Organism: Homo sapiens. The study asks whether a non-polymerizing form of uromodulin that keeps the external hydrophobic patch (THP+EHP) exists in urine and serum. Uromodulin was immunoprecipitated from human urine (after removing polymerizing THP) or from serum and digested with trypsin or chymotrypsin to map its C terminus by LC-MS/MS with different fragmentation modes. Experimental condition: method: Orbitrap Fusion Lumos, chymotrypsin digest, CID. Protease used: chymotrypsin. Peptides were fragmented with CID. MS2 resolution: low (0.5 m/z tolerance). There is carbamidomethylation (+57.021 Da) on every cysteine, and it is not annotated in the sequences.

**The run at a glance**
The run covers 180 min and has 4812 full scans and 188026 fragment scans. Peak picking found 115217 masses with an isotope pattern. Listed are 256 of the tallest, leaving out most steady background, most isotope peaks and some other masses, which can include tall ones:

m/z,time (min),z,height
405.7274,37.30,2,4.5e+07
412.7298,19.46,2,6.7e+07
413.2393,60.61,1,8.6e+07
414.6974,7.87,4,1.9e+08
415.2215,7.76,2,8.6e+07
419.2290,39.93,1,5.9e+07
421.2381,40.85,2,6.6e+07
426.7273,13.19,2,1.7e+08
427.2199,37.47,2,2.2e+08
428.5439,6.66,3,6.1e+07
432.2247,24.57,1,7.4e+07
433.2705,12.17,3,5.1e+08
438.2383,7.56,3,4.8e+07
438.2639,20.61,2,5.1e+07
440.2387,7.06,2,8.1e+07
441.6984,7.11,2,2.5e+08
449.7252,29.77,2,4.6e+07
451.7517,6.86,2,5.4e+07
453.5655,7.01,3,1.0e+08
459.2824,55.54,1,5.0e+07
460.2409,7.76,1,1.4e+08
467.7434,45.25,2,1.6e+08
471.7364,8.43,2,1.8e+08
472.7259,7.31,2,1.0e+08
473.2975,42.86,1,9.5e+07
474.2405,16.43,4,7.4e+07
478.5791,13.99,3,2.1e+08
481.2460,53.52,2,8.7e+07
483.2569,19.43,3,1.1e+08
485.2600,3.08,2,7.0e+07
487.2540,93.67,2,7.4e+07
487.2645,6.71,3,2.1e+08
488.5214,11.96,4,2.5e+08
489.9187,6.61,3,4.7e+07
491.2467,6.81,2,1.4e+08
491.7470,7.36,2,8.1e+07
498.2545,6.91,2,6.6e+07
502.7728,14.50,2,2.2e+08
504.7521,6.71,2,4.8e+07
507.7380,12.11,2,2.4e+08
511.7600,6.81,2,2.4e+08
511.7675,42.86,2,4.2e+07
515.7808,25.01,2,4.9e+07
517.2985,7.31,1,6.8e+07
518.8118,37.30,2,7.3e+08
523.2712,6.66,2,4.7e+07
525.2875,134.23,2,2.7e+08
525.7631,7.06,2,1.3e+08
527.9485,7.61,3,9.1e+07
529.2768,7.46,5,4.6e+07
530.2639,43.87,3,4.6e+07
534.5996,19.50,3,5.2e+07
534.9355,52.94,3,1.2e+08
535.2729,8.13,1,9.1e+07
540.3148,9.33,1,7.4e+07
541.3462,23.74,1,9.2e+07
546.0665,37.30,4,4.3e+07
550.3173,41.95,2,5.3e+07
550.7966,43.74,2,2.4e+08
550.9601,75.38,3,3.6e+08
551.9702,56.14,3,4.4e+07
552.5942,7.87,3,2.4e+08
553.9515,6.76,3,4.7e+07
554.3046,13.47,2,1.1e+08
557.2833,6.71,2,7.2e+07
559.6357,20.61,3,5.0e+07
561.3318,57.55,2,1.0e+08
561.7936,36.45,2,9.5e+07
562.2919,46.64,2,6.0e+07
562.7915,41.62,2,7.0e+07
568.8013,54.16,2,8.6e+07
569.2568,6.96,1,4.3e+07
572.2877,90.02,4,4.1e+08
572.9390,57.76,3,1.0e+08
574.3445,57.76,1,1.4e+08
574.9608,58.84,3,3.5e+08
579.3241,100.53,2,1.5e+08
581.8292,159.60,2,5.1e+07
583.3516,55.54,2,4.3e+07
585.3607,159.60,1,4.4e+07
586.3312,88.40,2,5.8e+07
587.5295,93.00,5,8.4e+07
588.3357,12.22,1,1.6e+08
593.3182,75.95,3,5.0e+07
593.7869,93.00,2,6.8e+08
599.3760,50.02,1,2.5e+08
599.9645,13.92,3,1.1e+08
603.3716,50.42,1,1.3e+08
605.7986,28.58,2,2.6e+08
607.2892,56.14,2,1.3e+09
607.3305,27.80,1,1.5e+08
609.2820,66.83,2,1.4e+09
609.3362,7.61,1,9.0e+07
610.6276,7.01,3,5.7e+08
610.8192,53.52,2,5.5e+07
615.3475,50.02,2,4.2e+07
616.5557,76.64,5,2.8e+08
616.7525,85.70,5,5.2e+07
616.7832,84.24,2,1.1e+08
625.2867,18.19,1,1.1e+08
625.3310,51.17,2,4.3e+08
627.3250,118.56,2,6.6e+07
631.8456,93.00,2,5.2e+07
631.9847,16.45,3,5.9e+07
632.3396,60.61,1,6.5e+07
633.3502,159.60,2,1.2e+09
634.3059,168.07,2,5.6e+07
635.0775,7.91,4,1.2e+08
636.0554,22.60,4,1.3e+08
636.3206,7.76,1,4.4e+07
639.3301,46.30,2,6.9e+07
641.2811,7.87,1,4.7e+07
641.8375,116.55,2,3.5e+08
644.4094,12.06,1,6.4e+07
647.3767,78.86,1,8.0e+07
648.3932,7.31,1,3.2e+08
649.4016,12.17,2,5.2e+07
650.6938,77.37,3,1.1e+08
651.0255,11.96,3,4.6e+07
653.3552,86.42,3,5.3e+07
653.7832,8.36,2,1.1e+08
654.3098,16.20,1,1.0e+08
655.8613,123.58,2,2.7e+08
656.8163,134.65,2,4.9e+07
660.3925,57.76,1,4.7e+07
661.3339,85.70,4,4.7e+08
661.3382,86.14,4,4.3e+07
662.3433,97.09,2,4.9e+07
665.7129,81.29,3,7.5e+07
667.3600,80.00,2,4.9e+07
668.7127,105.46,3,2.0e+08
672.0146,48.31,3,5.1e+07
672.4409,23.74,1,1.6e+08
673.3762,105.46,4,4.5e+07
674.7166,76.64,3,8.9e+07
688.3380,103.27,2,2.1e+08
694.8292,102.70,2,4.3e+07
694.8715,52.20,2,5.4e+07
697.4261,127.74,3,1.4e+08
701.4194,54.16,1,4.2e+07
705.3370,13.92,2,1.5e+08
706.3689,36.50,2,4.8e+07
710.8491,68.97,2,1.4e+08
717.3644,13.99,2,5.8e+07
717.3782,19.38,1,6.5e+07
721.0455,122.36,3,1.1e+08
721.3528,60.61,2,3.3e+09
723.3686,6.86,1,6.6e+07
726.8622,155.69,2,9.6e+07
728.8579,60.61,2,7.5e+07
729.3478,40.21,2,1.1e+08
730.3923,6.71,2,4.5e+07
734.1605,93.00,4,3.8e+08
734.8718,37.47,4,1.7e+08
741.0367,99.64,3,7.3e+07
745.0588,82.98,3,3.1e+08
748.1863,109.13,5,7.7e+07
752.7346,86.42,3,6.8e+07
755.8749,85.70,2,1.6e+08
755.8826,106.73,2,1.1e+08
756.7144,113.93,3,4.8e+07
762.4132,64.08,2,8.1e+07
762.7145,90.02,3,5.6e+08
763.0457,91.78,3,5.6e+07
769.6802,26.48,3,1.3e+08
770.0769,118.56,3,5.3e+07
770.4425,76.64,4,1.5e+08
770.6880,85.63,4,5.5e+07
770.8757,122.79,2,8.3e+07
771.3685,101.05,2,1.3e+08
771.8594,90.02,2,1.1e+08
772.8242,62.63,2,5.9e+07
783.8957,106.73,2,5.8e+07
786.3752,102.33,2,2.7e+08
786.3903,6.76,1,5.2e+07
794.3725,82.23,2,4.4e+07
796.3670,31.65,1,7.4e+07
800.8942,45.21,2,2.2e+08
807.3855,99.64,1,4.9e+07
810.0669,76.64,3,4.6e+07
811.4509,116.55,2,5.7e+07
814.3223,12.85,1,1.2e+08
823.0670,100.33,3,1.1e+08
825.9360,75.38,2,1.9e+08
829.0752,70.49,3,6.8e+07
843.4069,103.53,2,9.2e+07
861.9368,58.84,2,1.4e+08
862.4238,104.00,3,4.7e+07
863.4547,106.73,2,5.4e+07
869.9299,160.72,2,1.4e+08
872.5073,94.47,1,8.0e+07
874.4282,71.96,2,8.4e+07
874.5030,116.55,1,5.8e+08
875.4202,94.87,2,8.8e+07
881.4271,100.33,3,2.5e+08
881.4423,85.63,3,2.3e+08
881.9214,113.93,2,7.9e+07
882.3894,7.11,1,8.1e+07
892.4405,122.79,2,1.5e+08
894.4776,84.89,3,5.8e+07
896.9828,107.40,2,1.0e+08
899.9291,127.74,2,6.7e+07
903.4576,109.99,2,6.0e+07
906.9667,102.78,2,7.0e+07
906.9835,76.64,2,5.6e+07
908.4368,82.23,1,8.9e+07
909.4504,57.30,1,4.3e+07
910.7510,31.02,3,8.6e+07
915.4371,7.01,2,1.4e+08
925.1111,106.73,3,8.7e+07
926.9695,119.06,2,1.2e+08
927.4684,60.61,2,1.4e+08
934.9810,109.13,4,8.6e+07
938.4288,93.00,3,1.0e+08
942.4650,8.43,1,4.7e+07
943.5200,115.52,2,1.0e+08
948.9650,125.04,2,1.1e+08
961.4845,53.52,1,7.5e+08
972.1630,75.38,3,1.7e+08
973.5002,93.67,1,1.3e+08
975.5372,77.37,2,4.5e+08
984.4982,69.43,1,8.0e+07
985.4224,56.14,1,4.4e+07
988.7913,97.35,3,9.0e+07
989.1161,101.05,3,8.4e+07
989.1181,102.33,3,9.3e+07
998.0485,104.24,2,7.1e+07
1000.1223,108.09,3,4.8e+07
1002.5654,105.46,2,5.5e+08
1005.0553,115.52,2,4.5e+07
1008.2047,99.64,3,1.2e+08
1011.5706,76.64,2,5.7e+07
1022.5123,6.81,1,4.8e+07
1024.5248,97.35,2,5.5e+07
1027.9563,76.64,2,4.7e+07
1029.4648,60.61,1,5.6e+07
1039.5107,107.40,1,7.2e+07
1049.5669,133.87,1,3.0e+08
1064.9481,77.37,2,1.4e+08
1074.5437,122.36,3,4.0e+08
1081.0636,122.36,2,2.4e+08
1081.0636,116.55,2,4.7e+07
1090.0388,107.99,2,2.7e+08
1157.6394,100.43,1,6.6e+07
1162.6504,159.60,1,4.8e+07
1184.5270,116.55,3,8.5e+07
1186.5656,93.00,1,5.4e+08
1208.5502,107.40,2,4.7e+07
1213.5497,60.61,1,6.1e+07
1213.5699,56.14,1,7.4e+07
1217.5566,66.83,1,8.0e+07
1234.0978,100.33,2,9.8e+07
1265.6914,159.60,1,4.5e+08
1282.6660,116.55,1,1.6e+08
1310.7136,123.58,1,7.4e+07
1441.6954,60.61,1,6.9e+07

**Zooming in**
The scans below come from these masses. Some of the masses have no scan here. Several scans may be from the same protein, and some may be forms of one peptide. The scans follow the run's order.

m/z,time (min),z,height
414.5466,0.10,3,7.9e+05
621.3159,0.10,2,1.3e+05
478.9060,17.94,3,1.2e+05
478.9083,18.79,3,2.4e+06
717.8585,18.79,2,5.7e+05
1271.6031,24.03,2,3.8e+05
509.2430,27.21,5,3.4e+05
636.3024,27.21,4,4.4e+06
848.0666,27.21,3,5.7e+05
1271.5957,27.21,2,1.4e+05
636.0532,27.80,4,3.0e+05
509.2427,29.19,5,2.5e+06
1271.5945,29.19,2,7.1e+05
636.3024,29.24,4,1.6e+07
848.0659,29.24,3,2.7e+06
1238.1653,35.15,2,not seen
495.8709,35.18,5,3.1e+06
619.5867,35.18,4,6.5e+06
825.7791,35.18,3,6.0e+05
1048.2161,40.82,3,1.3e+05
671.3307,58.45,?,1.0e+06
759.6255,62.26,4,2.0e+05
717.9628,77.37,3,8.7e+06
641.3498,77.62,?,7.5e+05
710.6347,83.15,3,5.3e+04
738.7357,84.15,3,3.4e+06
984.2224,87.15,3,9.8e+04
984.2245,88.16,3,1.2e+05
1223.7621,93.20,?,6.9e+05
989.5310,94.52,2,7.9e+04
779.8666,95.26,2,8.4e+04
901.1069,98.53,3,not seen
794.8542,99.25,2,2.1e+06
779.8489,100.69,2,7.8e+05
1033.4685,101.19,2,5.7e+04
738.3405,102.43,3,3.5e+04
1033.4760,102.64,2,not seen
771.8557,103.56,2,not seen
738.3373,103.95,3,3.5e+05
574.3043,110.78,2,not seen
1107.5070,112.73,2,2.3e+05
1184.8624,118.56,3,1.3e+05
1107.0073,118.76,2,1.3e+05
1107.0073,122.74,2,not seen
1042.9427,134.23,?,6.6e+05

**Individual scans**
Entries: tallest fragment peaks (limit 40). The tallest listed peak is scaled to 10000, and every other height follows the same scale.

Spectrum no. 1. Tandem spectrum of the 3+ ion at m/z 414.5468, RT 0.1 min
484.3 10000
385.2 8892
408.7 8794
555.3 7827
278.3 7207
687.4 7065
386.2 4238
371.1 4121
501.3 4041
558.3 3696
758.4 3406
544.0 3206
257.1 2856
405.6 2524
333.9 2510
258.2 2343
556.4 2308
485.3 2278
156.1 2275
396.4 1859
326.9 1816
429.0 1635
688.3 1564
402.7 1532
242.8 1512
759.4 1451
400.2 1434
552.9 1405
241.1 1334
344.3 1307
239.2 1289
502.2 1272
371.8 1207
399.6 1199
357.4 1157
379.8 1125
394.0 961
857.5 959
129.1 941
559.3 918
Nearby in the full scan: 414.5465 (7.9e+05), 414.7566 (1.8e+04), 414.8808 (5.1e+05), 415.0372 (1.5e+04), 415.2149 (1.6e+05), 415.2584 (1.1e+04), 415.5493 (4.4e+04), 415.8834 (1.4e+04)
Fragment ions: y2++ 129.1 | y1 156.1 | y2-H2O 239.2 | b2-NH3 241.1 | y4++ or y7+++ 242.8 | y2 257.1 | y5++ 278.3 | b6++ 344.3 | b7++ 379.8 | y3 385.2 | p-H2O+++ 408.7 | y4 484.3 | y4 isotope 485.3 | b10++ 544.0 | y5 555.3 | y5 isotope 556.4 | b6 687.4 | b6 isotope 688.3 | b7 758.4 | b7 isotope 759.4 | b8 857.5
Peptide matches: {"TREENGAVKTH": "99%"}
From: Immunoglobulin mu heavy chain (P0DOX6)

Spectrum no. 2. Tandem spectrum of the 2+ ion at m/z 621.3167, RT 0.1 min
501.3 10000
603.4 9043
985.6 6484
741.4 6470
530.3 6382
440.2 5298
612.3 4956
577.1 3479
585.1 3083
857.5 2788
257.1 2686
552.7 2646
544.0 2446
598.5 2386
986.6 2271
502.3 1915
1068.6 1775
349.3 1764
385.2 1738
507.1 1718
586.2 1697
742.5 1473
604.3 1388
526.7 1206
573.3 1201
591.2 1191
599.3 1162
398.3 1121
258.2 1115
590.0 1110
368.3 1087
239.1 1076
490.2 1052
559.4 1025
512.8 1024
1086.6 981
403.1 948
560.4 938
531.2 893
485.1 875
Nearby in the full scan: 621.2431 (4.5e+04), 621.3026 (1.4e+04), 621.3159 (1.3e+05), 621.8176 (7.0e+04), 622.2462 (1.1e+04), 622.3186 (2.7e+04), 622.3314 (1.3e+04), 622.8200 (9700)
The same neutral mass as scan 1, in a different charge state and at about the same time. The peaks in common include scan 1's b8, b10++, y2 and y3.
Fragment ions: y2-H2O 239.1 | y2 257.1 | b2 258.2 | y3-NH3 368.3 | y3 385.2 | b10++ 544.0 | b8 857.5 | b9 985.6 | b9 isotope 986.6 | b10-H2O 1068.6 | b10 1086.6
Peptide matches: {"TREENGAVKTH": "95%"}
From: Immunoglobulin mu heavy chain (P0DOX6)

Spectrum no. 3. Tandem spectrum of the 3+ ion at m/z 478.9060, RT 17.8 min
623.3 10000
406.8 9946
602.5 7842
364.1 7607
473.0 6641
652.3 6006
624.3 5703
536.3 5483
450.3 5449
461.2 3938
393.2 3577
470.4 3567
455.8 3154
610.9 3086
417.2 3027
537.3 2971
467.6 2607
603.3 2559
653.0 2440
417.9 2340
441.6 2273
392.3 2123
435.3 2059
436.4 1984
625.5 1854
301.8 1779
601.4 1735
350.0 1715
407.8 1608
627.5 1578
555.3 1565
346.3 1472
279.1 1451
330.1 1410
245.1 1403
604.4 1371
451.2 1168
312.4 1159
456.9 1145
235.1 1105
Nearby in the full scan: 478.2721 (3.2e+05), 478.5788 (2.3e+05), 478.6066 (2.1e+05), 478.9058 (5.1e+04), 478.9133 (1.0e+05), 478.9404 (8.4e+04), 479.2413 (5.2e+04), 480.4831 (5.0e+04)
Fragment ions: b5++ 301.8 | y5++ 312.4 | b6++ 350.0 | b7++ 406.8 | y7++ 417.2 | b8++ 450.3 | y4 536.3 | y5 623.3 | b11++ 627.5 | y11++ 652.3
Peptide matches: {"MQRGEPLSPEKY": "99%"}
From: Immunoglobulin mu heavy chain (P0DOX6)

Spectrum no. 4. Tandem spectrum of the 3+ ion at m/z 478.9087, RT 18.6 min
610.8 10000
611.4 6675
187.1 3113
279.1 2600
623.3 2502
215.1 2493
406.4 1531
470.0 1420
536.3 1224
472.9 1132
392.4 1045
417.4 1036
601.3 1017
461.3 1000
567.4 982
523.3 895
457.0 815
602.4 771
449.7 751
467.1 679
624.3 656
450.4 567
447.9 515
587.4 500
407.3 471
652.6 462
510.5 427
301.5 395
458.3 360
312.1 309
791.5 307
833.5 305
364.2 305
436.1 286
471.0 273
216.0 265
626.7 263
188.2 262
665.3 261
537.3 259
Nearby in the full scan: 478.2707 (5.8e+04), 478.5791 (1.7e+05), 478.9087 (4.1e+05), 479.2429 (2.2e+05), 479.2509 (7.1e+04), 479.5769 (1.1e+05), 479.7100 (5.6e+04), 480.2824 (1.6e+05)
The same precursor as scan 3. The peaks in common include scan 3's b8++, y4, y5, y7++ and y11++.
Fragment ions: y7++ 417.4 | b8++ 450.4 | y9++ 510.5 | y4 536.3 | y4 isotope 537.3 | y5 623.3 | y5 isotope 624.3 | y11++ 652.6 | y7 833.5
Peptide matches: {"MQRGEPLSPEKY": "98%"}
From: Immunoglobulin mu heavy chain (P0DOX6)

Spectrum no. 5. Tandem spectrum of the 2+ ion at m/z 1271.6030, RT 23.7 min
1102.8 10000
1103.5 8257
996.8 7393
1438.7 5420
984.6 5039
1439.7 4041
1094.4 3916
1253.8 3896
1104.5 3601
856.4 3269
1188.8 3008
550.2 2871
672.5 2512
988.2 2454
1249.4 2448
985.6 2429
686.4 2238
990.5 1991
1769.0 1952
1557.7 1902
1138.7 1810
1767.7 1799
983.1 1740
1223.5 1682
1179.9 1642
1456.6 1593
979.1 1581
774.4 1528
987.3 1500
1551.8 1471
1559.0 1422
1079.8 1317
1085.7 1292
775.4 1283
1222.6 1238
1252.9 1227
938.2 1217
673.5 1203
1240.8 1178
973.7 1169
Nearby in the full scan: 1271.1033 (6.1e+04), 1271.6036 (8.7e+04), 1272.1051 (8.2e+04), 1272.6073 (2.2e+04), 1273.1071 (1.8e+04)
Fragment ions: y5 550.2 | y7 774.4 | y9 990.5 | b21++ 1138.7 | b11 1223.5 | y13 1456.6 | y14 1557.7 | b16 1769.0
Peptide matches: {"TREENGAVKTHTN(+0.98)ISESHPN(+0.98)ATF": "80%", "TREENGAVKTHTNISESHPN(+0.98)ATF at M+1": "5%"}
Deamidation and a 13C precursor both add about 1 Da.
From: Immunoglobulin mu heavy chain (P0DOX6)

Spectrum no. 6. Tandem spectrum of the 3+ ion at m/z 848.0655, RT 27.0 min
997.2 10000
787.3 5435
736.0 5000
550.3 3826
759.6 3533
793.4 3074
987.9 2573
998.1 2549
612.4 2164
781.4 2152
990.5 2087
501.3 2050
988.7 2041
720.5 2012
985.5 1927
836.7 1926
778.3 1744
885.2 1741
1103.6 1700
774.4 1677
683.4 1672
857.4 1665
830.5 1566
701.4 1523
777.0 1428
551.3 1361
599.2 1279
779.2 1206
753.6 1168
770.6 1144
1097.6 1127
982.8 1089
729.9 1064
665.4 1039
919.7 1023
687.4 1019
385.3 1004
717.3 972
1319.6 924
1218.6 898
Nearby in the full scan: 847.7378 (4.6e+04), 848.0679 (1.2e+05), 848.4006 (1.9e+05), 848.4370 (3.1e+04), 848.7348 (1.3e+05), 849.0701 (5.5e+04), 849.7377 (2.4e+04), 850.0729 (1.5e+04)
Fragment ions: y5 550.3 | y5 isotope 551.3 | b11++ 612.4 | y6 or b6 687.4 | b13++ 720.5 | b20+++ 736.0 | b21+++ 759.6 | y14-H2O++ 770.6 | y7 774.4 | b14++ 777.0 | b22+++ 793.4 | b8 857.4 | b16++ 885.2 | b17-H2O++ or y17-H2O++ 919.7 | b9 985.5 | y9 990.5 | b18++ 997.2 | y10 1103.6 | y11 1218.6 | y12 1319.6
Peptide matches: {"TREENGAVKTHTN(+0.98)ISESHPN(+0.98)ATF": "85%", "anything else": "15%"}
From: Immunoglobulin mu heavy chain (P0DOX6)

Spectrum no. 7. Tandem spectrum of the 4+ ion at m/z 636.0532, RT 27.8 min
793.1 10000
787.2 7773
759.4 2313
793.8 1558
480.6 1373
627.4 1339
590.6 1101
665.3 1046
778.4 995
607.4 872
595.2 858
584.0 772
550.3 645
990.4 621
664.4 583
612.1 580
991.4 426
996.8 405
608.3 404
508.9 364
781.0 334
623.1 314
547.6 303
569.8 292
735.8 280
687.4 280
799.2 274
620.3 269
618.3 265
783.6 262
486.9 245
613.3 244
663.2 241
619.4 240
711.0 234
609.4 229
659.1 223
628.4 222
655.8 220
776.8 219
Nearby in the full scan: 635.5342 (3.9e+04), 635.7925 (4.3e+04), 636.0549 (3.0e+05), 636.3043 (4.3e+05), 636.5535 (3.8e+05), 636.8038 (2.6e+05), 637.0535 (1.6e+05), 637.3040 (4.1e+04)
Fragment ions: y5 550.3 | b21+++ 759.4 | b22+++ 793.1 | y9 990.4 | y9 isotope 991.4
Peptide matches: {"TREENGAVKTHTNISESHPN(+0.98)ATF": "45%", "TREEN(+0.98)GAVKTHTNISESHPNATF": "40%", "anything else": "15%"}
Too few site-determining ions to place the modification firmly.
From: Immunoglobulin mu heavy chain (P0DOX6)

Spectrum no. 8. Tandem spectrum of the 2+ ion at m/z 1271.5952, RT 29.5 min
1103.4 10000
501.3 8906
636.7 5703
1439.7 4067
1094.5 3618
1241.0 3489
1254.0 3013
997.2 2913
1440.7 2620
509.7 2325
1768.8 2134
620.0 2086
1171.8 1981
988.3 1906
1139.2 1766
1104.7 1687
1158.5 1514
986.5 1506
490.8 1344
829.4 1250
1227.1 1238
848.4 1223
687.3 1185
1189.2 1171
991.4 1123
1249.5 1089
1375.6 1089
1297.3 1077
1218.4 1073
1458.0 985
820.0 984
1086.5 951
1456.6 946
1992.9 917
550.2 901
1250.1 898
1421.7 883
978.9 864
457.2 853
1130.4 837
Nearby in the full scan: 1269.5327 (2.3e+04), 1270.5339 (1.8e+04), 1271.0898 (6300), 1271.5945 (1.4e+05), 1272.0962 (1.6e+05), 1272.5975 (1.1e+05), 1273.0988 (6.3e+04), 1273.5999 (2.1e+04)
The same neutral mass as scan 6, at another charge, but 3 min later. Recurring here: scan 6's b18++, y5, y10 and y11.
Fragment ions: y5 550.2 | y6 or b6 687.3 | a8 829.4 | b18++ 997.2 | b10 or y10-NH3 1086.5 | y10 1103.4 | b22++ 1189.2 | y11 1218.4 | b13-H2O 1421.7 | b13 1439.7 | b13 isotope 1440.7 | y13 1456.6 | b16 1768.8 | b18 1992.9
Peptide matches: {"TREENGAVKTHTN(+0.98)ISESHPN(+0.98)ATF": "85%", "anything else": "15%"}
From: Immunoglobulin mu heavy chain (P0DOX6)

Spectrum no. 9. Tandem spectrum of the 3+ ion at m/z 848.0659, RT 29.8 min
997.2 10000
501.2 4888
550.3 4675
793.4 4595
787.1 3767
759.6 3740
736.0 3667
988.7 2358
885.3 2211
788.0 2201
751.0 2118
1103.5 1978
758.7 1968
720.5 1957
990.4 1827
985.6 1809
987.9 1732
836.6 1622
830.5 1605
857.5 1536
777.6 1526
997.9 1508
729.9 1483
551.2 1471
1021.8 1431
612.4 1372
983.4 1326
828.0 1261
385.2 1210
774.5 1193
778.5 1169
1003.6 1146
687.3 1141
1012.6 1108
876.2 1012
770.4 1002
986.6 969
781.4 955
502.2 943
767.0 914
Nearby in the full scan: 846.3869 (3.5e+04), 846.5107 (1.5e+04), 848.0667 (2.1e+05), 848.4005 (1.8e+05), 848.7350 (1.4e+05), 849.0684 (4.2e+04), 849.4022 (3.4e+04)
Same neutral mass as scan 8, at another charge and at about the same time. The peaks in common include scan 8's b18++, y5 and y10.
Fragment ions: y5 550.3 | y5 isotope 551.2 | b11++ or b5-H2O 612.4 | y6 or b6 687.3 | b13++ 720.5 | b20+++ 736.0 | b21+++ 759.6 | y14-H2O++ 770.4 | y7 774.5 | b22+++ 793.4 | b8 857.5 | b9 985.6 | b9 isotope 986.6 | y9 990.4 | b18++ 997.2 | y10 1103.5
Peptide matches: {"TREENGAVKTHTN(+0.98)ISESHPN(+0.98)ATF": "65%", "TREEN(+0.98)GAVKTHTNISESHPN(+0.98)ATF": "20%", "anything else": "15%"}
Too few site-determining ions to place the modification firmly.
From: Immunoglobulin mu heavy chain (P0DOX6)

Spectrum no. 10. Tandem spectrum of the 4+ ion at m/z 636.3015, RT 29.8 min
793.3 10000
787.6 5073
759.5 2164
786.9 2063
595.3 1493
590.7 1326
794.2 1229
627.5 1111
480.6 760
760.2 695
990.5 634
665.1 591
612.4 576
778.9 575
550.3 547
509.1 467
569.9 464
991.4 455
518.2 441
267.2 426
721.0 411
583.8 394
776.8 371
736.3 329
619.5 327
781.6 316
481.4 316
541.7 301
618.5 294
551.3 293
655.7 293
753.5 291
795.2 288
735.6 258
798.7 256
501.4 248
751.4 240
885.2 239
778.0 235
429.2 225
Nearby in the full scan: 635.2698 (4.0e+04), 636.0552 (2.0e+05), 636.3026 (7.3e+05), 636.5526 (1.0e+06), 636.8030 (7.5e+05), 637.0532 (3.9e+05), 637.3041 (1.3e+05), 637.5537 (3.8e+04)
Same neutral mass as scan 6, at another charge, but 3 min later. A modification may sit on another residue here, which would move the fragments between the two sites. Recurring here: scan 6's b16++, b22+++, y5 and y9.
Fragment ions: y2 267.2 | y5 550.3 | b16+++ 590.7 | y16+++ 595.3 | b7 759.5 | y14++ 778.9 | b22+++ 793.3 | b16++ 885.2 | y9 990.5 | y9 isotope 991.4
Peptide matches: {"TREEN(+0.98)GAVKTHTNISESHPN(+0.98)ATF": "80%", "TREENGAVKTHTN(+0.98)ISESHPN(+0.98)ATF": "10%"}
Too few site-determining ions to place the modification firmly.
From: Immunoglobulin mu heavy chain (P0DOX6)

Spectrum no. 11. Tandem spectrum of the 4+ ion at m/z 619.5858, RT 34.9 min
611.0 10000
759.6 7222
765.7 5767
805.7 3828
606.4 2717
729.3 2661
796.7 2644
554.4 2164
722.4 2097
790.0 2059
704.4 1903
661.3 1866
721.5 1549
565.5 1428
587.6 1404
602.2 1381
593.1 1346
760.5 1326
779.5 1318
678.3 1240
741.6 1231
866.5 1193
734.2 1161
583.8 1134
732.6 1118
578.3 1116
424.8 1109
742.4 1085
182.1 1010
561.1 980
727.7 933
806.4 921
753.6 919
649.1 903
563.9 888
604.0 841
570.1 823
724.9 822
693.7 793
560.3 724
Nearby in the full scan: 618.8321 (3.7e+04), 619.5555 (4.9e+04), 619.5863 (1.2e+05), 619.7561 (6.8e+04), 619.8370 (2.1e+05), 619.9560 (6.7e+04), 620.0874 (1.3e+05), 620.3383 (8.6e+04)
Fragment ions: y1 182.1 | b10++ 583.8 | y6-NH3 661.3 | y6 678.3 | b13-H2O++ 732.6 | b13++ 741.6 | b21+++ 765.7 | y7 779.5 | b14-H2O++ 796.7 | b14++ 805.7 | y8 866.5
Peptide matches: {"EALPNRVTERTVDKSTGKPTLY": "99%"}
From: Immunoglobulin mu heavy chain (P0DOX6)

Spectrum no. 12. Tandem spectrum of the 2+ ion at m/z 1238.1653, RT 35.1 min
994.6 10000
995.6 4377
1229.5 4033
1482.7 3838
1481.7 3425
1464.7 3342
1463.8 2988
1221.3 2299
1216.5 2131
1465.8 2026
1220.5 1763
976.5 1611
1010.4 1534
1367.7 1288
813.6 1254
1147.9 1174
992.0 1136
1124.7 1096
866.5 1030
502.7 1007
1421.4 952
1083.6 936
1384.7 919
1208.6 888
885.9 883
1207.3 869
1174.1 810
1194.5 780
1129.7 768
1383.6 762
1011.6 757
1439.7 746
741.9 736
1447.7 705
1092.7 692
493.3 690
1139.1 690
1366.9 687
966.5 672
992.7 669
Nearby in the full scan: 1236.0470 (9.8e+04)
Fragment ions: y4 493.3 | y8 866.5 | y9-H2O or y17++ 976.5 | b18++ 992.0 | y9 994.6 | y9 isotope 995.6 | b9 1010.4 | b9 isotope 1011.6 | y10-NH3 1092.7 | b21++ 1147.9 | y21++ 1174.1 | y11 1208.6 | p-H2O++ 1229.5 | b12 1366.9 | y13-H2O 1447.7 | b13-H2O 1463.8 | b13-NH3 1464.7 | y13 1465.8 | b13 1481.7 | b13 isotope 1482.7
Peptide matches: {"EALPNRVTERTVDKSTGKPTLY": "90%"}
From: Immunoglobulin mu heavy chain (P0DOX6)

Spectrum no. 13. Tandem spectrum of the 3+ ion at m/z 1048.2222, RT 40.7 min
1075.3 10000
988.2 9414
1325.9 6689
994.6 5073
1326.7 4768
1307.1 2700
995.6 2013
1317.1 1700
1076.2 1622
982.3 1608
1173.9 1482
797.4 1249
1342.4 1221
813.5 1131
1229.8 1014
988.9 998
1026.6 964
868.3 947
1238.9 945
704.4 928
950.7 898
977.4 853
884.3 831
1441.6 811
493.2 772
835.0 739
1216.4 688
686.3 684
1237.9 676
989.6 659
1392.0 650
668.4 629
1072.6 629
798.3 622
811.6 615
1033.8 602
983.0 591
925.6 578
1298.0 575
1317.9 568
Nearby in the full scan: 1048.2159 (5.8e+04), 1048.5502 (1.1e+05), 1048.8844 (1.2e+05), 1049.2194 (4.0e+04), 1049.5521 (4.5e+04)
Compared with scan 12, the neutral mass is about 667.33 Da heavier. The peaks in common include that scan's y4 and y9. Moved by the same mass, divided by the ion's charge: scan 12's b18++ to 1325.9 (b24++ here).
Fragment ions: y4 493.2 | b6 668.4 | b7 797.4 | b7 isotope 798.3 | b8 868.3 | b24+++ 884.3 | y9-NH3 977.4 | b27+++ 988.2 | y9 994.6 | y9 isotope 995.6 | y19-H2O++ 1072.6 | b19++ 1075.3 | y21++ or b21-H2O++ 1173.9 | y23++ 1307.1 | b24-NH3++ or b24-H2O++ 1317.1 | b24++ 1325.9 | y24++ 1342.4 | y25++ 1392.0 | y26++ 1441.6
Peptide matches: {"TCVVAHEALPNRVTERTVDKSTGKPTLY": "90%"}
From: Immunoglobulin mu heavy chain (P0DOX6)

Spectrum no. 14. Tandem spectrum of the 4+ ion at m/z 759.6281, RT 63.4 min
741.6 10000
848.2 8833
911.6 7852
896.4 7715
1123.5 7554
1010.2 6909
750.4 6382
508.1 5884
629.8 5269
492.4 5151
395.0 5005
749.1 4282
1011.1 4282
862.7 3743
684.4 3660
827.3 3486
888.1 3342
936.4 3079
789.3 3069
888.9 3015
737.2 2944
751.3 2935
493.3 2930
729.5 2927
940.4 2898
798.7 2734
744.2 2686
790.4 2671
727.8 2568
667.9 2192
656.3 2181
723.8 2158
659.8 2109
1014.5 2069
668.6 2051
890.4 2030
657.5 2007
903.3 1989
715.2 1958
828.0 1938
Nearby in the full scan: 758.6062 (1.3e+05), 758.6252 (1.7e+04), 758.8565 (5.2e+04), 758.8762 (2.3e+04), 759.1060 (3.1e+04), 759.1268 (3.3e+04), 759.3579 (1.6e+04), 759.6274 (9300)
Fragment ions: y3 395.0 | y4 492.4 | y11++ 629.8 | b16++ 888.1 | y16++ 890.4 | b17++ 936.4 | b18++ 1010.2 | y9 1014.5
Peptide matches: {"MQRGEPLSPEKYVTSAPM(+15.99)PEPQAPGRY at M+3": "65%", "M(+15.99)QRGEPLSPEKYVTSAPMPEPQAPGRY at M+3": "25%"}
Too few site-determining ions to place the modification firmly.
From: Immunoglobulin mu heavy chain (P0DOX6)

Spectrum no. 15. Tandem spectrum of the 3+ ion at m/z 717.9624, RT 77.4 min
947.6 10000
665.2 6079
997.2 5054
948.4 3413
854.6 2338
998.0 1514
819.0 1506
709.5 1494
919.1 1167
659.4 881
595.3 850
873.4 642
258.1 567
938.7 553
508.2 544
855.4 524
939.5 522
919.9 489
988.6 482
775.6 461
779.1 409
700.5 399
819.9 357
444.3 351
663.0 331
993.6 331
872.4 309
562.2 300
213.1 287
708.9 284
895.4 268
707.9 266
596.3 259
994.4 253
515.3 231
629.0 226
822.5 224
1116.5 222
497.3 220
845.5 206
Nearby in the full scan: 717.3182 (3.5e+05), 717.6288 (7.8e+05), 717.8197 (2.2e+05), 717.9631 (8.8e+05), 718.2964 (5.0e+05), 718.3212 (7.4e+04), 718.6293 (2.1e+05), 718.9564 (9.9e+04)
Fragment ions: b3 258.1 | b5 444.3 | y4 508.2 | b6 515.3 | b11-H2O++ 562.2 | y5 595.3 | y5 isotope 596.3 | b12++ 629.0 | y13++ 819.0 | y14++ 854.6 | y15++ 919.1 | y16++ 947.6 | y17++ 997.2
Peptide matches: {"SAVGEASICEDDDWSGERF with a sodium ion in place of a proton (+21.982 Da) (unlocalised)": "90%"}
From: Immunoglobulin mu heavy chain (P0DOX6)

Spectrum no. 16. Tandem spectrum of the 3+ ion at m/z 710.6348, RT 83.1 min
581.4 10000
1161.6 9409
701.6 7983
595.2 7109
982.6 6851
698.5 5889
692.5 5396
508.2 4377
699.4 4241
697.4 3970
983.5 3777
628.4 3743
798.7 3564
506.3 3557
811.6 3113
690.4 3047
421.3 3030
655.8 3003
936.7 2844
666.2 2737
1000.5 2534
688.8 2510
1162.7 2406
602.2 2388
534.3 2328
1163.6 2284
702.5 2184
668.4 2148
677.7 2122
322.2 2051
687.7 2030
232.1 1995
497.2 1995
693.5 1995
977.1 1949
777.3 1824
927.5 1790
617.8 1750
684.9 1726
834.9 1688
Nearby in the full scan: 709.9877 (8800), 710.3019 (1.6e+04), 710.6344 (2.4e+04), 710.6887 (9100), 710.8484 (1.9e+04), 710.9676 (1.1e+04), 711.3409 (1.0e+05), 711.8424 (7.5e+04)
Compared with scan 15, the neutral mass is about 21.98 Da lighter. Shared peaks include scan 15's y4 and y5. Shifted by that mass, divided by the ion's charge: scan 15's b12++ to 617.8, y16++ to 936.7.
Fragment ions: y2 322.2 | b6-H2O 497.2 | y8++ 506.3 | y4 508.2 | y5 595.2 | b7 602.2 | b12++ 617.8 | y10++ 628.4 | b13-H2O++ 666.2 | b8-H2O 697.4 | b15++ 811.6 | y14-H2O++ 834.9 | y16++ 936.7 | b18++ 982.6
Peptide matches: {"SAVGEASICEDDDWSGERF": "90%"}
From: Immunoglobulin mu heavy chain (P0DOX6)

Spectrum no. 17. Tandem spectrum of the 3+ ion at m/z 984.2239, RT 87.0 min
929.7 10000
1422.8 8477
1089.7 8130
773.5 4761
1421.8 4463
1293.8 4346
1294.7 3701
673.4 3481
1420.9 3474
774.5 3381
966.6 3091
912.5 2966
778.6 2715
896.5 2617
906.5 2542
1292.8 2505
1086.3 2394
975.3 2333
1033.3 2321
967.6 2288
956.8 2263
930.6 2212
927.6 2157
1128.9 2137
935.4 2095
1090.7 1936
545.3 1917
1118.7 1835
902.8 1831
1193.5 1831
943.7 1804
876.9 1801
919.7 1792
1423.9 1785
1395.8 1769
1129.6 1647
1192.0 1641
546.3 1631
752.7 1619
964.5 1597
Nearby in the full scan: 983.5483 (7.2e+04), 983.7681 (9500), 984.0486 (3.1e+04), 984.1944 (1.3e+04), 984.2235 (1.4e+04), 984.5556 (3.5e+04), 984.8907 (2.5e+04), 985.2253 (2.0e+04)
Fragment ions: b12++ 673.4 | y7 773.5 | b14++ 778.6 | b16++ 876.9 | b25+++ 896.5 | b26+++ 929.7 | b19++ 1033.3 | b20++ 1089.7 | b21-NH3++ or b21-H2O++ 1129.6 | y24++ 1293.8 | y13 1395.8
Peptide matches: {"VQHPN(+0.98)GNKQKNVPLPVIAELPPKVSVF": "50%", "VQHPNGNKQKN(+0.98)VPLPVIAELPPKVSVF": "15%", "VQHPNGNKQ(+0.98)KNVPLPVIAELPPKVSVF": "10%", "VQHPNGN(+0.98)KQKNVPLPVIAELPPKVSVF": "5%", "anything else": "20%"}
Too few site-determining ions to place the modification firmly.
From: Immunoglobulin mu heavy chain (P0DOX6), if the peptide is right

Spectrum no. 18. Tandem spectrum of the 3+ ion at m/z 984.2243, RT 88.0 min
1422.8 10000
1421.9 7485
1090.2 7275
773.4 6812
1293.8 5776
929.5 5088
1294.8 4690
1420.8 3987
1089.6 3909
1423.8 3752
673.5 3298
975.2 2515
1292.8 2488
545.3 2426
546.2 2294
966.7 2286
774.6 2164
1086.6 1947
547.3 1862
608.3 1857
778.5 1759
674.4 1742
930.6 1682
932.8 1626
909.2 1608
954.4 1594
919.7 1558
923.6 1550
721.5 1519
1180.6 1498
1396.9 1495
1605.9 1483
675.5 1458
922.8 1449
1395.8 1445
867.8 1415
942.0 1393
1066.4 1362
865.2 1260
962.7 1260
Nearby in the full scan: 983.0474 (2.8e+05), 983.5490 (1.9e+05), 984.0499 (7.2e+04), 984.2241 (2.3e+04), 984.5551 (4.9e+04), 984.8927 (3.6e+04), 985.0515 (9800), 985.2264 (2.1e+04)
Fragment ions: b12++ 673.5 | y7 773.4 | y7 isotope 774.6 | b14++ 778.5 | b26+++ 929.5 | y10 1086.6 | b20++ 1089.6 | y24++ 1293.8 | y13 1395.8 | y13 isotope 1396.9 | y15 1605.9
Peptide matches: {"VQHPN(+0.98)GNKQKNVPLPVIAELPPKVSVF": "40%", "VQHPNGN(+0.98)KQKNVPLPVIAELPPKVSVF": "5%", "anything else": "55%"}
Too few site-determining ions to place the modification firmly.
From: Immunoglobulin mu heavy chain (P0DOX6), if the peptide is right

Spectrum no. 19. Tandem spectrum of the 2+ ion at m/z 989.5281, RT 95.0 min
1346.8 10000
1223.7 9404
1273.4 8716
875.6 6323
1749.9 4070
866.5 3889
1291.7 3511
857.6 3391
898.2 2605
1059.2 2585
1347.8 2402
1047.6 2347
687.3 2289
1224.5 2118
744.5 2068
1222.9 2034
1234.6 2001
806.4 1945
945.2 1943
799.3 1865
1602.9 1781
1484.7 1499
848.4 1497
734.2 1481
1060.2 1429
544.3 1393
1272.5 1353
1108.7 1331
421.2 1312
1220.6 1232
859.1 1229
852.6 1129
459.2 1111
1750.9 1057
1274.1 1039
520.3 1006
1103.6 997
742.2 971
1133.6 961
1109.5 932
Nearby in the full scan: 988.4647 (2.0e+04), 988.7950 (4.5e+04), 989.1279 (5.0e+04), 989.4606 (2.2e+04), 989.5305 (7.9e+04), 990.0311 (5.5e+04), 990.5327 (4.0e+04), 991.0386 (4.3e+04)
Fragment ions: b6 544.3 | y6 687.3 | b8 744.5 | b19++ 875.6 | b13 1133.6 | b14 1220.6 | y13 1234.6 | b15 1291.7 | b18 1602.9 | b19 1749.9 | b19 isotope 1750.9
Peptide matches: {"GKGTTVTVSSGSASAPTLFPL": "90%"}
From: Immunoglobulin mu heavy chain (P0DOX6)

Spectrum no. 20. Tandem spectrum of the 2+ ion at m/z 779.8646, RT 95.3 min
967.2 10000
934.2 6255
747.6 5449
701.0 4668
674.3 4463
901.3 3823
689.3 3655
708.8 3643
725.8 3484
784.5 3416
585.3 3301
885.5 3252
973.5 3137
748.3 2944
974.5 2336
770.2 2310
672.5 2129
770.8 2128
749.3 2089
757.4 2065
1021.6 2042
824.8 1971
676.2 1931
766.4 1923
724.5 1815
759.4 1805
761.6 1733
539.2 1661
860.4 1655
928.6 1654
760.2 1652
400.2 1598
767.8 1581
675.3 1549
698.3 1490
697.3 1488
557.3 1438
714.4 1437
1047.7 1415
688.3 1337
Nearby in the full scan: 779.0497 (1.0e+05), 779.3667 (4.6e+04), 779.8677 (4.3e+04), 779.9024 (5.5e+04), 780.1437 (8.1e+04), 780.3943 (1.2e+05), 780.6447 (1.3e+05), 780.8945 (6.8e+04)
Fragment ions: y3 400.2 | b6 674.3 | b6 isotope 675.3 | p-H2O++ 770.8 | b7 860.4 | y7 885.5 | b8 973.5 | b8 isotope 974.5
Peptide matches: {"TIKESDWLGESM(+15.99)F": "90%"}
From: Immunoglobulin mu heavy chain (P0DOX6)

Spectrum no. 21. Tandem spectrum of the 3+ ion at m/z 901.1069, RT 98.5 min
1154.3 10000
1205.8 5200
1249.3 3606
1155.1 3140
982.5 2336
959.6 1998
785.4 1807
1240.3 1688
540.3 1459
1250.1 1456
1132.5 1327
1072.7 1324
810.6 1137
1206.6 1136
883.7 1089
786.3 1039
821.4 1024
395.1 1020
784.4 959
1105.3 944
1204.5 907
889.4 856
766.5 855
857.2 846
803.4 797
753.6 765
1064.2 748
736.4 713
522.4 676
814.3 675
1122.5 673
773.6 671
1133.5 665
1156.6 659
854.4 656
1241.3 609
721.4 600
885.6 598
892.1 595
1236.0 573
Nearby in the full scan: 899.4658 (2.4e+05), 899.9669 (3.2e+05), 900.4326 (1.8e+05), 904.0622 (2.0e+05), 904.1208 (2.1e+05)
Fragment ions: nothing assigned
Peptide matches: no reliable match

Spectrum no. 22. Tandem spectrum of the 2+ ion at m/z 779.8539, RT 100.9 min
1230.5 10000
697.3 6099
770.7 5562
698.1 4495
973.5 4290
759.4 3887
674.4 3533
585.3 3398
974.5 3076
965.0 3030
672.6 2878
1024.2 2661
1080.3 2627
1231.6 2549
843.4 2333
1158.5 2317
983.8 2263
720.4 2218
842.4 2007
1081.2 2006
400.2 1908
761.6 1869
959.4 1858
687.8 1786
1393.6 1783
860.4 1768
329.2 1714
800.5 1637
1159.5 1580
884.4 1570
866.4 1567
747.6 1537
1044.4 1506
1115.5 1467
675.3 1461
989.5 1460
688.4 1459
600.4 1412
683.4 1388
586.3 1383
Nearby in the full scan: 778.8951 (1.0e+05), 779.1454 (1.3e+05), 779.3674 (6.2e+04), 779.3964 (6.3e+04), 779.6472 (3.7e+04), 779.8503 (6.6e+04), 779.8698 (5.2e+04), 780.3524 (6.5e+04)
Same precursor as scan 20, but 6 min later. The peaks in common include that scan's b6, b7, b8 and y3.
Fragment ions: y3 400.2 | b6 674.4 | b6 isotope 675.3 | b12++ 697.3 | y12-H2O++ 720.4 | p-H2O++ 770.7 | b7-H2O 842.4 | b7-NH3 843.4 | b7 860.4 | b8 973.5 | b8 isotope 974.5 | b12 1393.6
Peptide matches: {"TIKESDWLGESM(+15.99)F": "90%"}
From: Immunoglobulin mu heavy chain (P0DOX6)

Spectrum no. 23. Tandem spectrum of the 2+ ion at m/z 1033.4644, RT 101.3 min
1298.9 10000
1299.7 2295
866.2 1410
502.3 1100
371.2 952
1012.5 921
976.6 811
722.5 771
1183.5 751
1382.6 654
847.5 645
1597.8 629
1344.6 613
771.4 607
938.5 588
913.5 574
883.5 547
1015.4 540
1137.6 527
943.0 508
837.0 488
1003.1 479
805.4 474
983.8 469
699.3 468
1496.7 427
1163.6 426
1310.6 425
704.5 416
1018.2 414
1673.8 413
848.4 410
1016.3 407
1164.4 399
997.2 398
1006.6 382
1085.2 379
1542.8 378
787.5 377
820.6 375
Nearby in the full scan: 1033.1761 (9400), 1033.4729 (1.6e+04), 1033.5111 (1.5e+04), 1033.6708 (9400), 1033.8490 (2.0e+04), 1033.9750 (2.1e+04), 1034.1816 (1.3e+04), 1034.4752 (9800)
Fragment ions: b7-H2O 704.5 | b7 722.5 | b9 938.5 | b17++ 943.0 | y11 1344.6 | b12 1382.6 | b13 1496.7 | b14 1597.8
Peptide matches: {"AHSILTVSEEEWNTGETY": "85%", "anything else": "15%"}
From: Immunoglobulin heavy constant mu (IGHM, P01871)

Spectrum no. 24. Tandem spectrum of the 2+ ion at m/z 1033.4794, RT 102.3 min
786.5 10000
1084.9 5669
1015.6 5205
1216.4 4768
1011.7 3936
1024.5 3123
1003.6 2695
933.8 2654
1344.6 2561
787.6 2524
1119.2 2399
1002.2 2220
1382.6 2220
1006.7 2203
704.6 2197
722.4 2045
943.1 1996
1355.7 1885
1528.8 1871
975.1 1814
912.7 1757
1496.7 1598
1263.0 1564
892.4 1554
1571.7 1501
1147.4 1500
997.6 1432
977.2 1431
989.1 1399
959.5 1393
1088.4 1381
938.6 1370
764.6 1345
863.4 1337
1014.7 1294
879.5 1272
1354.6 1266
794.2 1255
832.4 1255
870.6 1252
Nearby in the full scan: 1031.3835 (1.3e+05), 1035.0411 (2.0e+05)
Same precursor as scan 23. Recurring here: scan 23's b7, b9, b12, b13, b17++ and y11.
Fragment ions: b7-H2O 704.6 | b7 722.4 | y7 870.6 | b9 938.6 | b17++ 943.1 | p-H2O++ 1024.5 | y11 1344.6 | b12 1382.6 | b13 1496.7
Peptide matches: {"AHSILTVSEEEWNTGETY": "85%", "anything else": "15%"}
From: Immunoglobulin heavy constant mu (IGHM, P01871)

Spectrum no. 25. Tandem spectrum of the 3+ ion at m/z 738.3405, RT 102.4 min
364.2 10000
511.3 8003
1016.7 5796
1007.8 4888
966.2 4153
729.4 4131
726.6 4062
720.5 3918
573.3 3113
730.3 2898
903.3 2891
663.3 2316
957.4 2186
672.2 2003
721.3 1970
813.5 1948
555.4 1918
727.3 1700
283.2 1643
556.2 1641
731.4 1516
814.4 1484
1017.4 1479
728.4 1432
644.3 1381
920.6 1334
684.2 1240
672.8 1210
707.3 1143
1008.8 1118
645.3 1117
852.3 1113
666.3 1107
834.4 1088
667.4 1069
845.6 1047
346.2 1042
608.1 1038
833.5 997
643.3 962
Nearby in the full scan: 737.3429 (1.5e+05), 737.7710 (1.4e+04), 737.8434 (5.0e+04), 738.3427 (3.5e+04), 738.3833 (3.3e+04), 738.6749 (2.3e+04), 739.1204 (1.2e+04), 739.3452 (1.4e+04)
Fragment ions: y2 283.2 | b11++ 608.1 | y6-H2O 666.3 | b12++ 672.2 | y6 684.2 | b14-H2O++ 813.5 | y7-H2O 852.3 | b17++ 966.2 | b18++ 1016.7
Peptide matches: {"FAHSILTVSEEEWNTGETY": "85%", "anything else": "15%"}
From: Immunoglobulin heavy constant mu (IGHM, P01871)

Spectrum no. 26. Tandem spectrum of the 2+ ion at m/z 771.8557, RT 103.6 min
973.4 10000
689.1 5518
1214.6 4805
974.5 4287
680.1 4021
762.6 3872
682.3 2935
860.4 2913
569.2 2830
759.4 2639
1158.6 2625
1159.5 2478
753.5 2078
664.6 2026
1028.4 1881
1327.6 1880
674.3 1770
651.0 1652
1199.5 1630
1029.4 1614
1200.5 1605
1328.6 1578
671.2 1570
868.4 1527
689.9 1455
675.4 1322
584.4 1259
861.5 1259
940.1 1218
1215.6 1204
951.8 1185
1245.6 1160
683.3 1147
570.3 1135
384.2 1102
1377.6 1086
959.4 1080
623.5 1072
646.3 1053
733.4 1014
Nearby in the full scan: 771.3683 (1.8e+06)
Against scan 22, this peptide measures about 16.00 Da lighter. The peaks in common include that scan's b6, b7 and b8. Moved by the same mass, divided by the ion's charge: that scan's b12 to 1377.6, b12++ to 689.1, y3 to 384.2.
Fragment ions: y3 384.2 | y5 570.3 | a6 646.3 | b6 674.3 | y6 683.3 | b12++ 689.1 | p-H2O++ 762.6 | b7 860.4 | b7 isotope 861.5 | b8 973.4 | b8 isotope 974.5 | y10 1200.5 | y11 1328.6 | b12 1377.6
Peptide matches: {"TIKESDWLGESMF": "90%"}
From: Immunoglobulin mu heavy chain (P0DOX6)

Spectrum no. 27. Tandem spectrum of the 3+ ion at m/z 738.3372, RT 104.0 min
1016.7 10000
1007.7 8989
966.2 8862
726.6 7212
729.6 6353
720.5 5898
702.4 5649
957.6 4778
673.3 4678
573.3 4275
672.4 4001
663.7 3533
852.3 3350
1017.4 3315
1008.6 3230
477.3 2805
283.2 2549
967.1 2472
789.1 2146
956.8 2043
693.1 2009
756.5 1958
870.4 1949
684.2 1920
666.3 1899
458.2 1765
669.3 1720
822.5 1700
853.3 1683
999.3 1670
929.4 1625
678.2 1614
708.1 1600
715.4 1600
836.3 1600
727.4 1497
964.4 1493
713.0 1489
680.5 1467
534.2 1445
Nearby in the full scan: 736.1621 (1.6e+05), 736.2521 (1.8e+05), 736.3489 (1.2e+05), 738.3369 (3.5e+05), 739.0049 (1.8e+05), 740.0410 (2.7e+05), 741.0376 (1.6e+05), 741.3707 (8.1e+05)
Same precursor as scan 25, but 2 min later. The peaks in common include scan 25's b12++, b17++, b18++, y2 and y6.
Fragment ions: y2 283.2 | b10-H2O++ 534.2 | y6-H2O 666.3 | b6 669.3 | b12++ 672.4 | y6 684.2 | b13-H2O++ 756.5 | b14++ 822.5 | y7 870.4 | b17++ 966.2 | y8 999.3 | b18-H2O++ 1007.7 | b18++ 1016.7
Peptide matches: {"FAHSILTVSEEEWNTGETY": "85%", "anything else": "15%"}
From: Immunoglobulin heavy constant mu (IGHM, P01871)

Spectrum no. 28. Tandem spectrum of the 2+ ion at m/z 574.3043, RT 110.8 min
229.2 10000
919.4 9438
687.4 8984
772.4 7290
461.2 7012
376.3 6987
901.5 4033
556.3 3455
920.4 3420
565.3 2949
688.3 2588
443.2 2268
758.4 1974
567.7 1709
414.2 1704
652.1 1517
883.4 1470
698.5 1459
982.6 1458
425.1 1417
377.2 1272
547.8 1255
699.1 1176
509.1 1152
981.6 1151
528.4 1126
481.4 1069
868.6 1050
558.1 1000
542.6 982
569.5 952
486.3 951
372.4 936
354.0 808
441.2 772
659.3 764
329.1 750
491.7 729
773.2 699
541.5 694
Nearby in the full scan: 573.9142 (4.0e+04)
Against scan 19, this peptide measures about 830.45 Da lighter. The peaks in common include scan 19's y6. Moved by the same mass: that scan's b15 to 461.2 (b6 here), b18 to 772.4 (b9 here), b19 to 919.4 (b10 here).
Fragment ions: y2 229.2 | y3 376.3 | y3 isotope 377.2 | b6-H2O 443.2 | b6 461.2 | p-H2O++ 565.3 | b8 659.3 | y6 687.4 | y6 isotope 688.3 | y7 758.4 | b9 772.4 | b9 isotope 773.2 | b10-H2O 901.5 | b10 919.4 | b10 isotope 920.4
Peptide matches: {"SGSASAPTLFPL": "99%"}
From: Immunoglobulin mu heavy chain (P0DOX6)

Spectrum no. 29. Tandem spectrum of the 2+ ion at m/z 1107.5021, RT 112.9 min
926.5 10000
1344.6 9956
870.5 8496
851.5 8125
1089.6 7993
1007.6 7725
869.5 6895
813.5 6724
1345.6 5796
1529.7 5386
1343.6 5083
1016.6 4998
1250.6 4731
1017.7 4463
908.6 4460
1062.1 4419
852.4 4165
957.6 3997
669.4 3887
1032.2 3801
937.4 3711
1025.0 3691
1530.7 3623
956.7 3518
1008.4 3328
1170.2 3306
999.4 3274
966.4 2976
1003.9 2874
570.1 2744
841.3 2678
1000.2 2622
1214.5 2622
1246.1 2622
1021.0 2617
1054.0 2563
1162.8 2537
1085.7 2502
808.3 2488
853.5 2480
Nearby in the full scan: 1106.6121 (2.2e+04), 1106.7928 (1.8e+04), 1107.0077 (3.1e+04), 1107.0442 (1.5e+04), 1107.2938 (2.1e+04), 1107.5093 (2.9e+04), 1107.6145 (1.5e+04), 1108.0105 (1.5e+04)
Fragment ions: b6 669.4 | b8-H2O 851.5 | b8-H2O isotope 852.4 | b8 869.5 | y7 870.5 | b9 956.7 | y8 999.4 | y8 isotope 1000.2 | b18++ 1016.6 | b10 1085.7 | b11 1214.5 | b12 1343.6 | y11 1344.6 | y11 isotope 1345.6 | b13 1529.7 | b13 isotope 1530.7
Peptide matches: {"FAHSILTVSEEEWN(+0.98)TGQTY at M+1": "45%", "FAHSILTVSEEEWNTGQ(+0.98)TY at M+1": "40%", "anything else": "15%"}
From: Immunoglobulin mu heavy chain (P0DOX6)

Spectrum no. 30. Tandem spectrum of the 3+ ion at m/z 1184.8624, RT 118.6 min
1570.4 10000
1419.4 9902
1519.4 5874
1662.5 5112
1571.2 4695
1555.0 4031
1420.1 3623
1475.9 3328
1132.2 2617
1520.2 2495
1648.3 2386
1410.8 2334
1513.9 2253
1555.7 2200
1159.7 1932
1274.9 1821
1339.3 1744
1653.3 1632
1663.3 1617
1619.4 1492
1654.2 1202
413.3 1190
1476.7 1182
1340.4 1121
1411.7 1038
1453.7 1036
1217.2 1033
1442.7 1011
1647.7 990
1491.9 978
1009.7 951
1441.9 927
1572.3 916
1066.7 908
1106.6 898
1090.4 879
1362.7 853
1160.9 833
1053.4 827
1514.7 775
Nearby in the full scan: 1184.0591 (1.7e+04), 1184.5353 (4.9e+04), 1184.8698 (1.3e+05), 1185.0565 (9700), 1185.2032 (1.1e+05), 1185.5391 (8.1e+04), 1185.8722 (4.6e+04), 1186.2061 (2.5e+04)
Against scan 15, the neutral mass is about 1400.70 Da heavier. Shifted by that mass, divided by the ion's charge: scan 15's y13++ to 1519.4 (y26++ here), y14++ to 1555.0 (y27++ here), y16++ to 1648.3 (y29++ here).
Fragment ions: y4 413.3 | y18++ 1009.7 | y22++ 1274.9 | y24-H2O++ 1410.8 | y24++ 1419.4 | y13 1441.9 | y25++ 1475.9 | b27++ 1513.9 | y26++ 1519.4 | y27++ 1555.0 | b28++ 1570.4 | b29++ 1619.4 | y29++ 1648.3 | b30++ 1662.5
Peptide matches: {"SAVGEASICEDDDWSGERFTCTVTHTDLPSPL": "99%"}
From: Immunoglobulin mu heavy chain (P0DOX6)

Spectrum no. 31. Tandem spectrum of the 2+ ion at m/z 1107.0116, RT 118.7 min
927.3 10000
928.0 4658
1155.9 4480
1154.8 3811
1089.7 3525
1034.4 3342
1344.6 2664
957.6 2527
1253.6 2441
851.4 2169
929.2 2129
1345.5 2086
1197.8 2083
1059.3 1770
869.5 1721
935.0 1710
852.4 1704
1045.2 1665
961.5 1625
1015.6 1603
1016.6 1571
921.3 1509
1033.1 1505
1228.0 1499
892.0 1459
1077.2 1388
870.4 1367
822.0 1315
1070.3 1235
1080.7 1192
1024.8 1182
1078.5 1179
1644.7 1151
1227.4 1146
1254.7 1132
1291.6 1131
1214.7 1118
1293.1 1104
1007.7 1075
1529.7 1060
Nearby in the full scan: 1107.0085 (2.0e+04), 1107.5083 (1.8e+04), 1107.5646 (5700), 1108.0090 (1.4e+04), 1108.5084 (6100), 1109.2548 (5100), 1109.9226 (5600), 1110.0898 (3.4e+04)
Relative to scan 24, the neutral mass is about 147.06 Da heavier. Recurring here: that scan's y11. Moved by the same mass: scan 24's b7 to 869.5 (b8 here), b12 to 1529.7 (b13 here).
Fragment ions: b8-H2O 851.4 | b8 869.5 | b11 1214.7 | y11 1344.6 | y11 isotope 1345.5 | b13 1529.7
Peptide matches: {"FAHSILTVSEEEWNTGETY": "75%", "FAHSILTVSEEEWN(+0.98)TGQTY": "10%"}
More than one sequence is compatible with the scan.
From: Immunoglobulin heavy constant mu (IGHM, P01871), if the peptide is right

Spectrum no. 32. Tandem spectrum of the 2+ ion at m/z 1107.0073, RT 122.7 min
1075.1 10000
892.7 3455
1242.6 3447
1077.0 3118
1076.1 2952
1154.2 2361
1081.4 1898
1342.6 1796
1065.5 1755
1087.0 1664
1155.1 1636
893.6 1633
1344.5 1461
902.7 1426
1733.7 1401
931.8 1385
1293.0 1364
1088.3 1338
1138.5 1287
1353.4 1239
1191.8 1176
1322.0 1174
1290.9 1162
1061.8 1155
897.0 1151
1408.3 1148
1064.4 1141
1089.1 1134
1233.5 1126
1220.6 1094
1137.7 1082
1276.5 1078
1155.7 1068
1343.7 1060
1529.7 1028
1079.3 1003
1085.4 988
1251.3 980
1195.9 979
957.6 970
Against scan 24, this peptide measures about 147.06 Da heavier. The peaks in common include that scan's y11. Shifted by that mass: that scan's b9 to 1085.4 (b10 here), b12 to 1529.7 (b13 here).
Fragment ions: b16-H2O++ 892.7 | b10 1085.4 | y11 1344.5 | b13 1529.7
Peptide matches: {"FAHSILTVSEEEWNTGETY": "55%", "anything else": "45%"}
From: Immunoglobulin heavy constant mu (IGHM, P01871), if the peptide is right

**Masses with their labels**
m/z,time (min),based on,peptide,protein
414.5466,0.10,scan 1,TREENGAVKTH,Immunoglobulin mu heavy chain (P0DOX6)
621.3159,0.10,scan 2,TREENGAVKTH,Immunoglobulin mu heavy chain (P0DOX6)
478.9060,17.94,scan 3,MQRGEPLSPEKY,Immunoglobulin mu heavy chain (P0DOX6)
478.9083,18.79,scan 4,MQRGEPLSPEKY,Immunoglobulin mu heavy chain (P0DOX6)
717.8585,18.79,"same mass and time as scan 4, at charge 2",MQRGEPLSPEKY,Immunoglobulin mu heavy chain (P0DOX6)
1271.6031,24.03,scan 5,TREENGAVKTHTN(+0.98)ISESHPN(+0.98)ATF (uncertain),Immunoglobulin mu heavy chain (P0DOX6)
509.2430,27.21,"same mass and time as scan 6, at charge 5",TREENGAVKTHTN(+0.98)ISESHPN(+0.98)ATF,Immunoglobulin mu heavy chain (P0DOX6)
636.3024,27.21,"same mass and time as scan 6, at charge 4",TREENGAVKTHTN(+0.98)ISESHPN(+0.98)ATF,Immunoglobulin mu heavy chain (P0DOX6)
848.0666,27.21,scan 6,TREENGAVKTHTN(+0.98)ISESHPN(+0.98)ATF,Immunoglobulin mu heavy chain (P0DOX6)
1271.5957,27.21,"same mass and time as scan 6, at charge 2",TREENGAVKTHTN(+0.98)ISESHPN(+0.98)ATF,Immunoglobulin mu heavy chain (P0DOX6)
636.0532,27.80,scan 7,TREENGAVKTHTNISESHPN(+0.98)ATF (site uncertain),Immunoglobulin mu heavy chain (P0DOX6)
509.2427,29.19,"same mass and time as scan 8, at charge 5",TREENGAVKTHTN(+0.98)ISESHPN(+0.98)ATF,Immunoglobulin mu heavy chain (P0DOX6)
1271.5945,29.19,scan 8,TREENGAVKTHTN(+0.98)ISESHPN(+0.98)ATF,Immunoglobulin mu heavy chain (P0DOX6)
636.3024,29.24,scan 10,TREEN(+0.98)GAVKTHTNISESHPN(+0.98)ATF (site uncertain),Immunoglobulin mu heavy chain (P0DOX6)
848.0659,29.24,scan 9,TREENGAVKTHTN(+0.98)ISESHPN(+0.98)ATF (site uncertain),Immunoglobulin mu heavy chain (P0DOX6)
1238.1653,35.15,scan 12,EALPNRVTERTVDKSTGKPTLY,Immunoglobulin mu heavy chain (P0DOX6)
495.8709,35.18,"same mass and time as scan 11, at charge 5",EALPNRVTERTVDKSTGKPTLY,Immunoglobulin mu heavy chain (P0DOX6)
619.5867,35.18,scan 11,EALPNRVTERTVDKSTGKPTLY,Immunoglobulin mu heavy chain (P0DOX6)
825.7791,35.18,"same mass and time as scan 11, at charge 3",EALPNRVTERTVDKSTGKPTLY,Immunoglobulin mu heavy chain (P0DOX6)
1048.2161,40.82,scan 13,TCVVAHEALPNRVTERTVDKSTGKPTLY,Immunoglobulin mu heavy chain (P0DOX6)
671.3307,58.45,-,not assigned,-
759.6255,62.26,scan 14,MQRGEPLSPEKYVTSAPM(+15.99)PEPQAPGRY at M+3 (site uncertain),Immunoglobulin mu heavy chain (P0DOX6)
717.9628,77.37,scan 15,SAVGEASICEDDDWSGERF + a sodium ion in place of a proton (+21.982 Da) (site open),Immunoglobulin mu heavy chain (P0DOX6)
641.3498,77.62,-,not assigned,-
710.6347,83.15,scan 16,SAVGEASICEDDDWSGERF,Immunoglobulin mu heavy chain (P0DOX6)
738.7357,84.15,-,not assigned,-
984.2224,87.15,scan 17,VQHPN(+0.98)GNKQKNVPLPVIAELPPKVSVF (only a guess),"Immunoglobulin mu heavy chain (P0DOX6), if the peptide is right"
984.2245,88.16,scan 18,VQHPN(+0.98)GNKQKNVPLPVIAELPPKVSVF (only a guess),"Immunoglobulin mu heavy chain (P0DOX6), if the peptide is right"
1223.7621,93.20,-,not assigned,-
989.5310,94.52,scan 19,GKGTTVTVSSGSASAPTLFPL,Immunoglobulin mu heavy chain (P0DOX6)
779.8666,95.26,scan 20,TIKESDWLGESM(+15.99)F,Immunoglobulin mu heavy chain (P0DOX6)
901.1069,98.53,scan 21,not assigned,-
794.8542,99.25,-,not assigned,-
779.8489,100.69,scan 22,TIKESDWLGESM(+15.99)F,Immunoglobulin mu heavy chain (P0DOX6)
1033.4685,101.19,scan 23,AHSILTVSEEEWNTGETY,IGHM
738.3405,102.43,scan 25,FAHSILTVSEEEWNTGETY,IGHM
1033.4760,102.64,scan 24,AHSILTVSEEEWNTGETY,IGHM
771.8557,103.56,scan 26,TIKESDWLGESMF,Immunoglobulin mu heavy chain (P0DOX6)
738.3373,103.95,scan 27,FAHSILTVSEEEWNTGETY,IGHM
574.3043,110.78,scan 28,SGSASAPTLFPL,Immunoglobulin mu heavy chain (P0DOX6)
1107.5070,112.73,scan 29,FAHSILTVSEEEWN(+0.98)TGQTY at M+1 (uncertain),Immunoglobulin mu heavy chain (P0DOX6)
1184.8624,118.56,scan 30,SAVGEASICEDDDWSGERFTCTVTHTDLPSPL,Immunoglobulin mu heavy chain (P0DOX6)
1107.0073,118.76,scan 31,FAHSILTVSEEEWNTGETY (uncertain),"IGHM, if the peptide is right"
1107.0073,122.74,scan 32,FAHSILTVSEEEWNTGETY (uncertain),"IGHM, if the peptide is right"
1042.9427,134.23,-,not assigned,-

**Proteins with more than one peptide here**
- Scans 1, 2, 3, 4, 5, 6, 7, 8, 9, 10, 11, 12, 13, 14, 15, 16, 19, 20, 22, 26, 28, 29 and 30: 12 peptides of Immunoglobulin mu heavy chain (P0DOX6). These scans cover residues 117-137, 306-318, 383-437 and 489-562 of its 576 residues. Scans 17 and 18 may belong here too.
- Scans 23, 24, 25 and 27: 2 peptides of Immunoglobulin heavy constant mu (IGHM, P01871). These scans cover residues 393-411 of its 474 residues. Scans 31 and 32 may belong here too.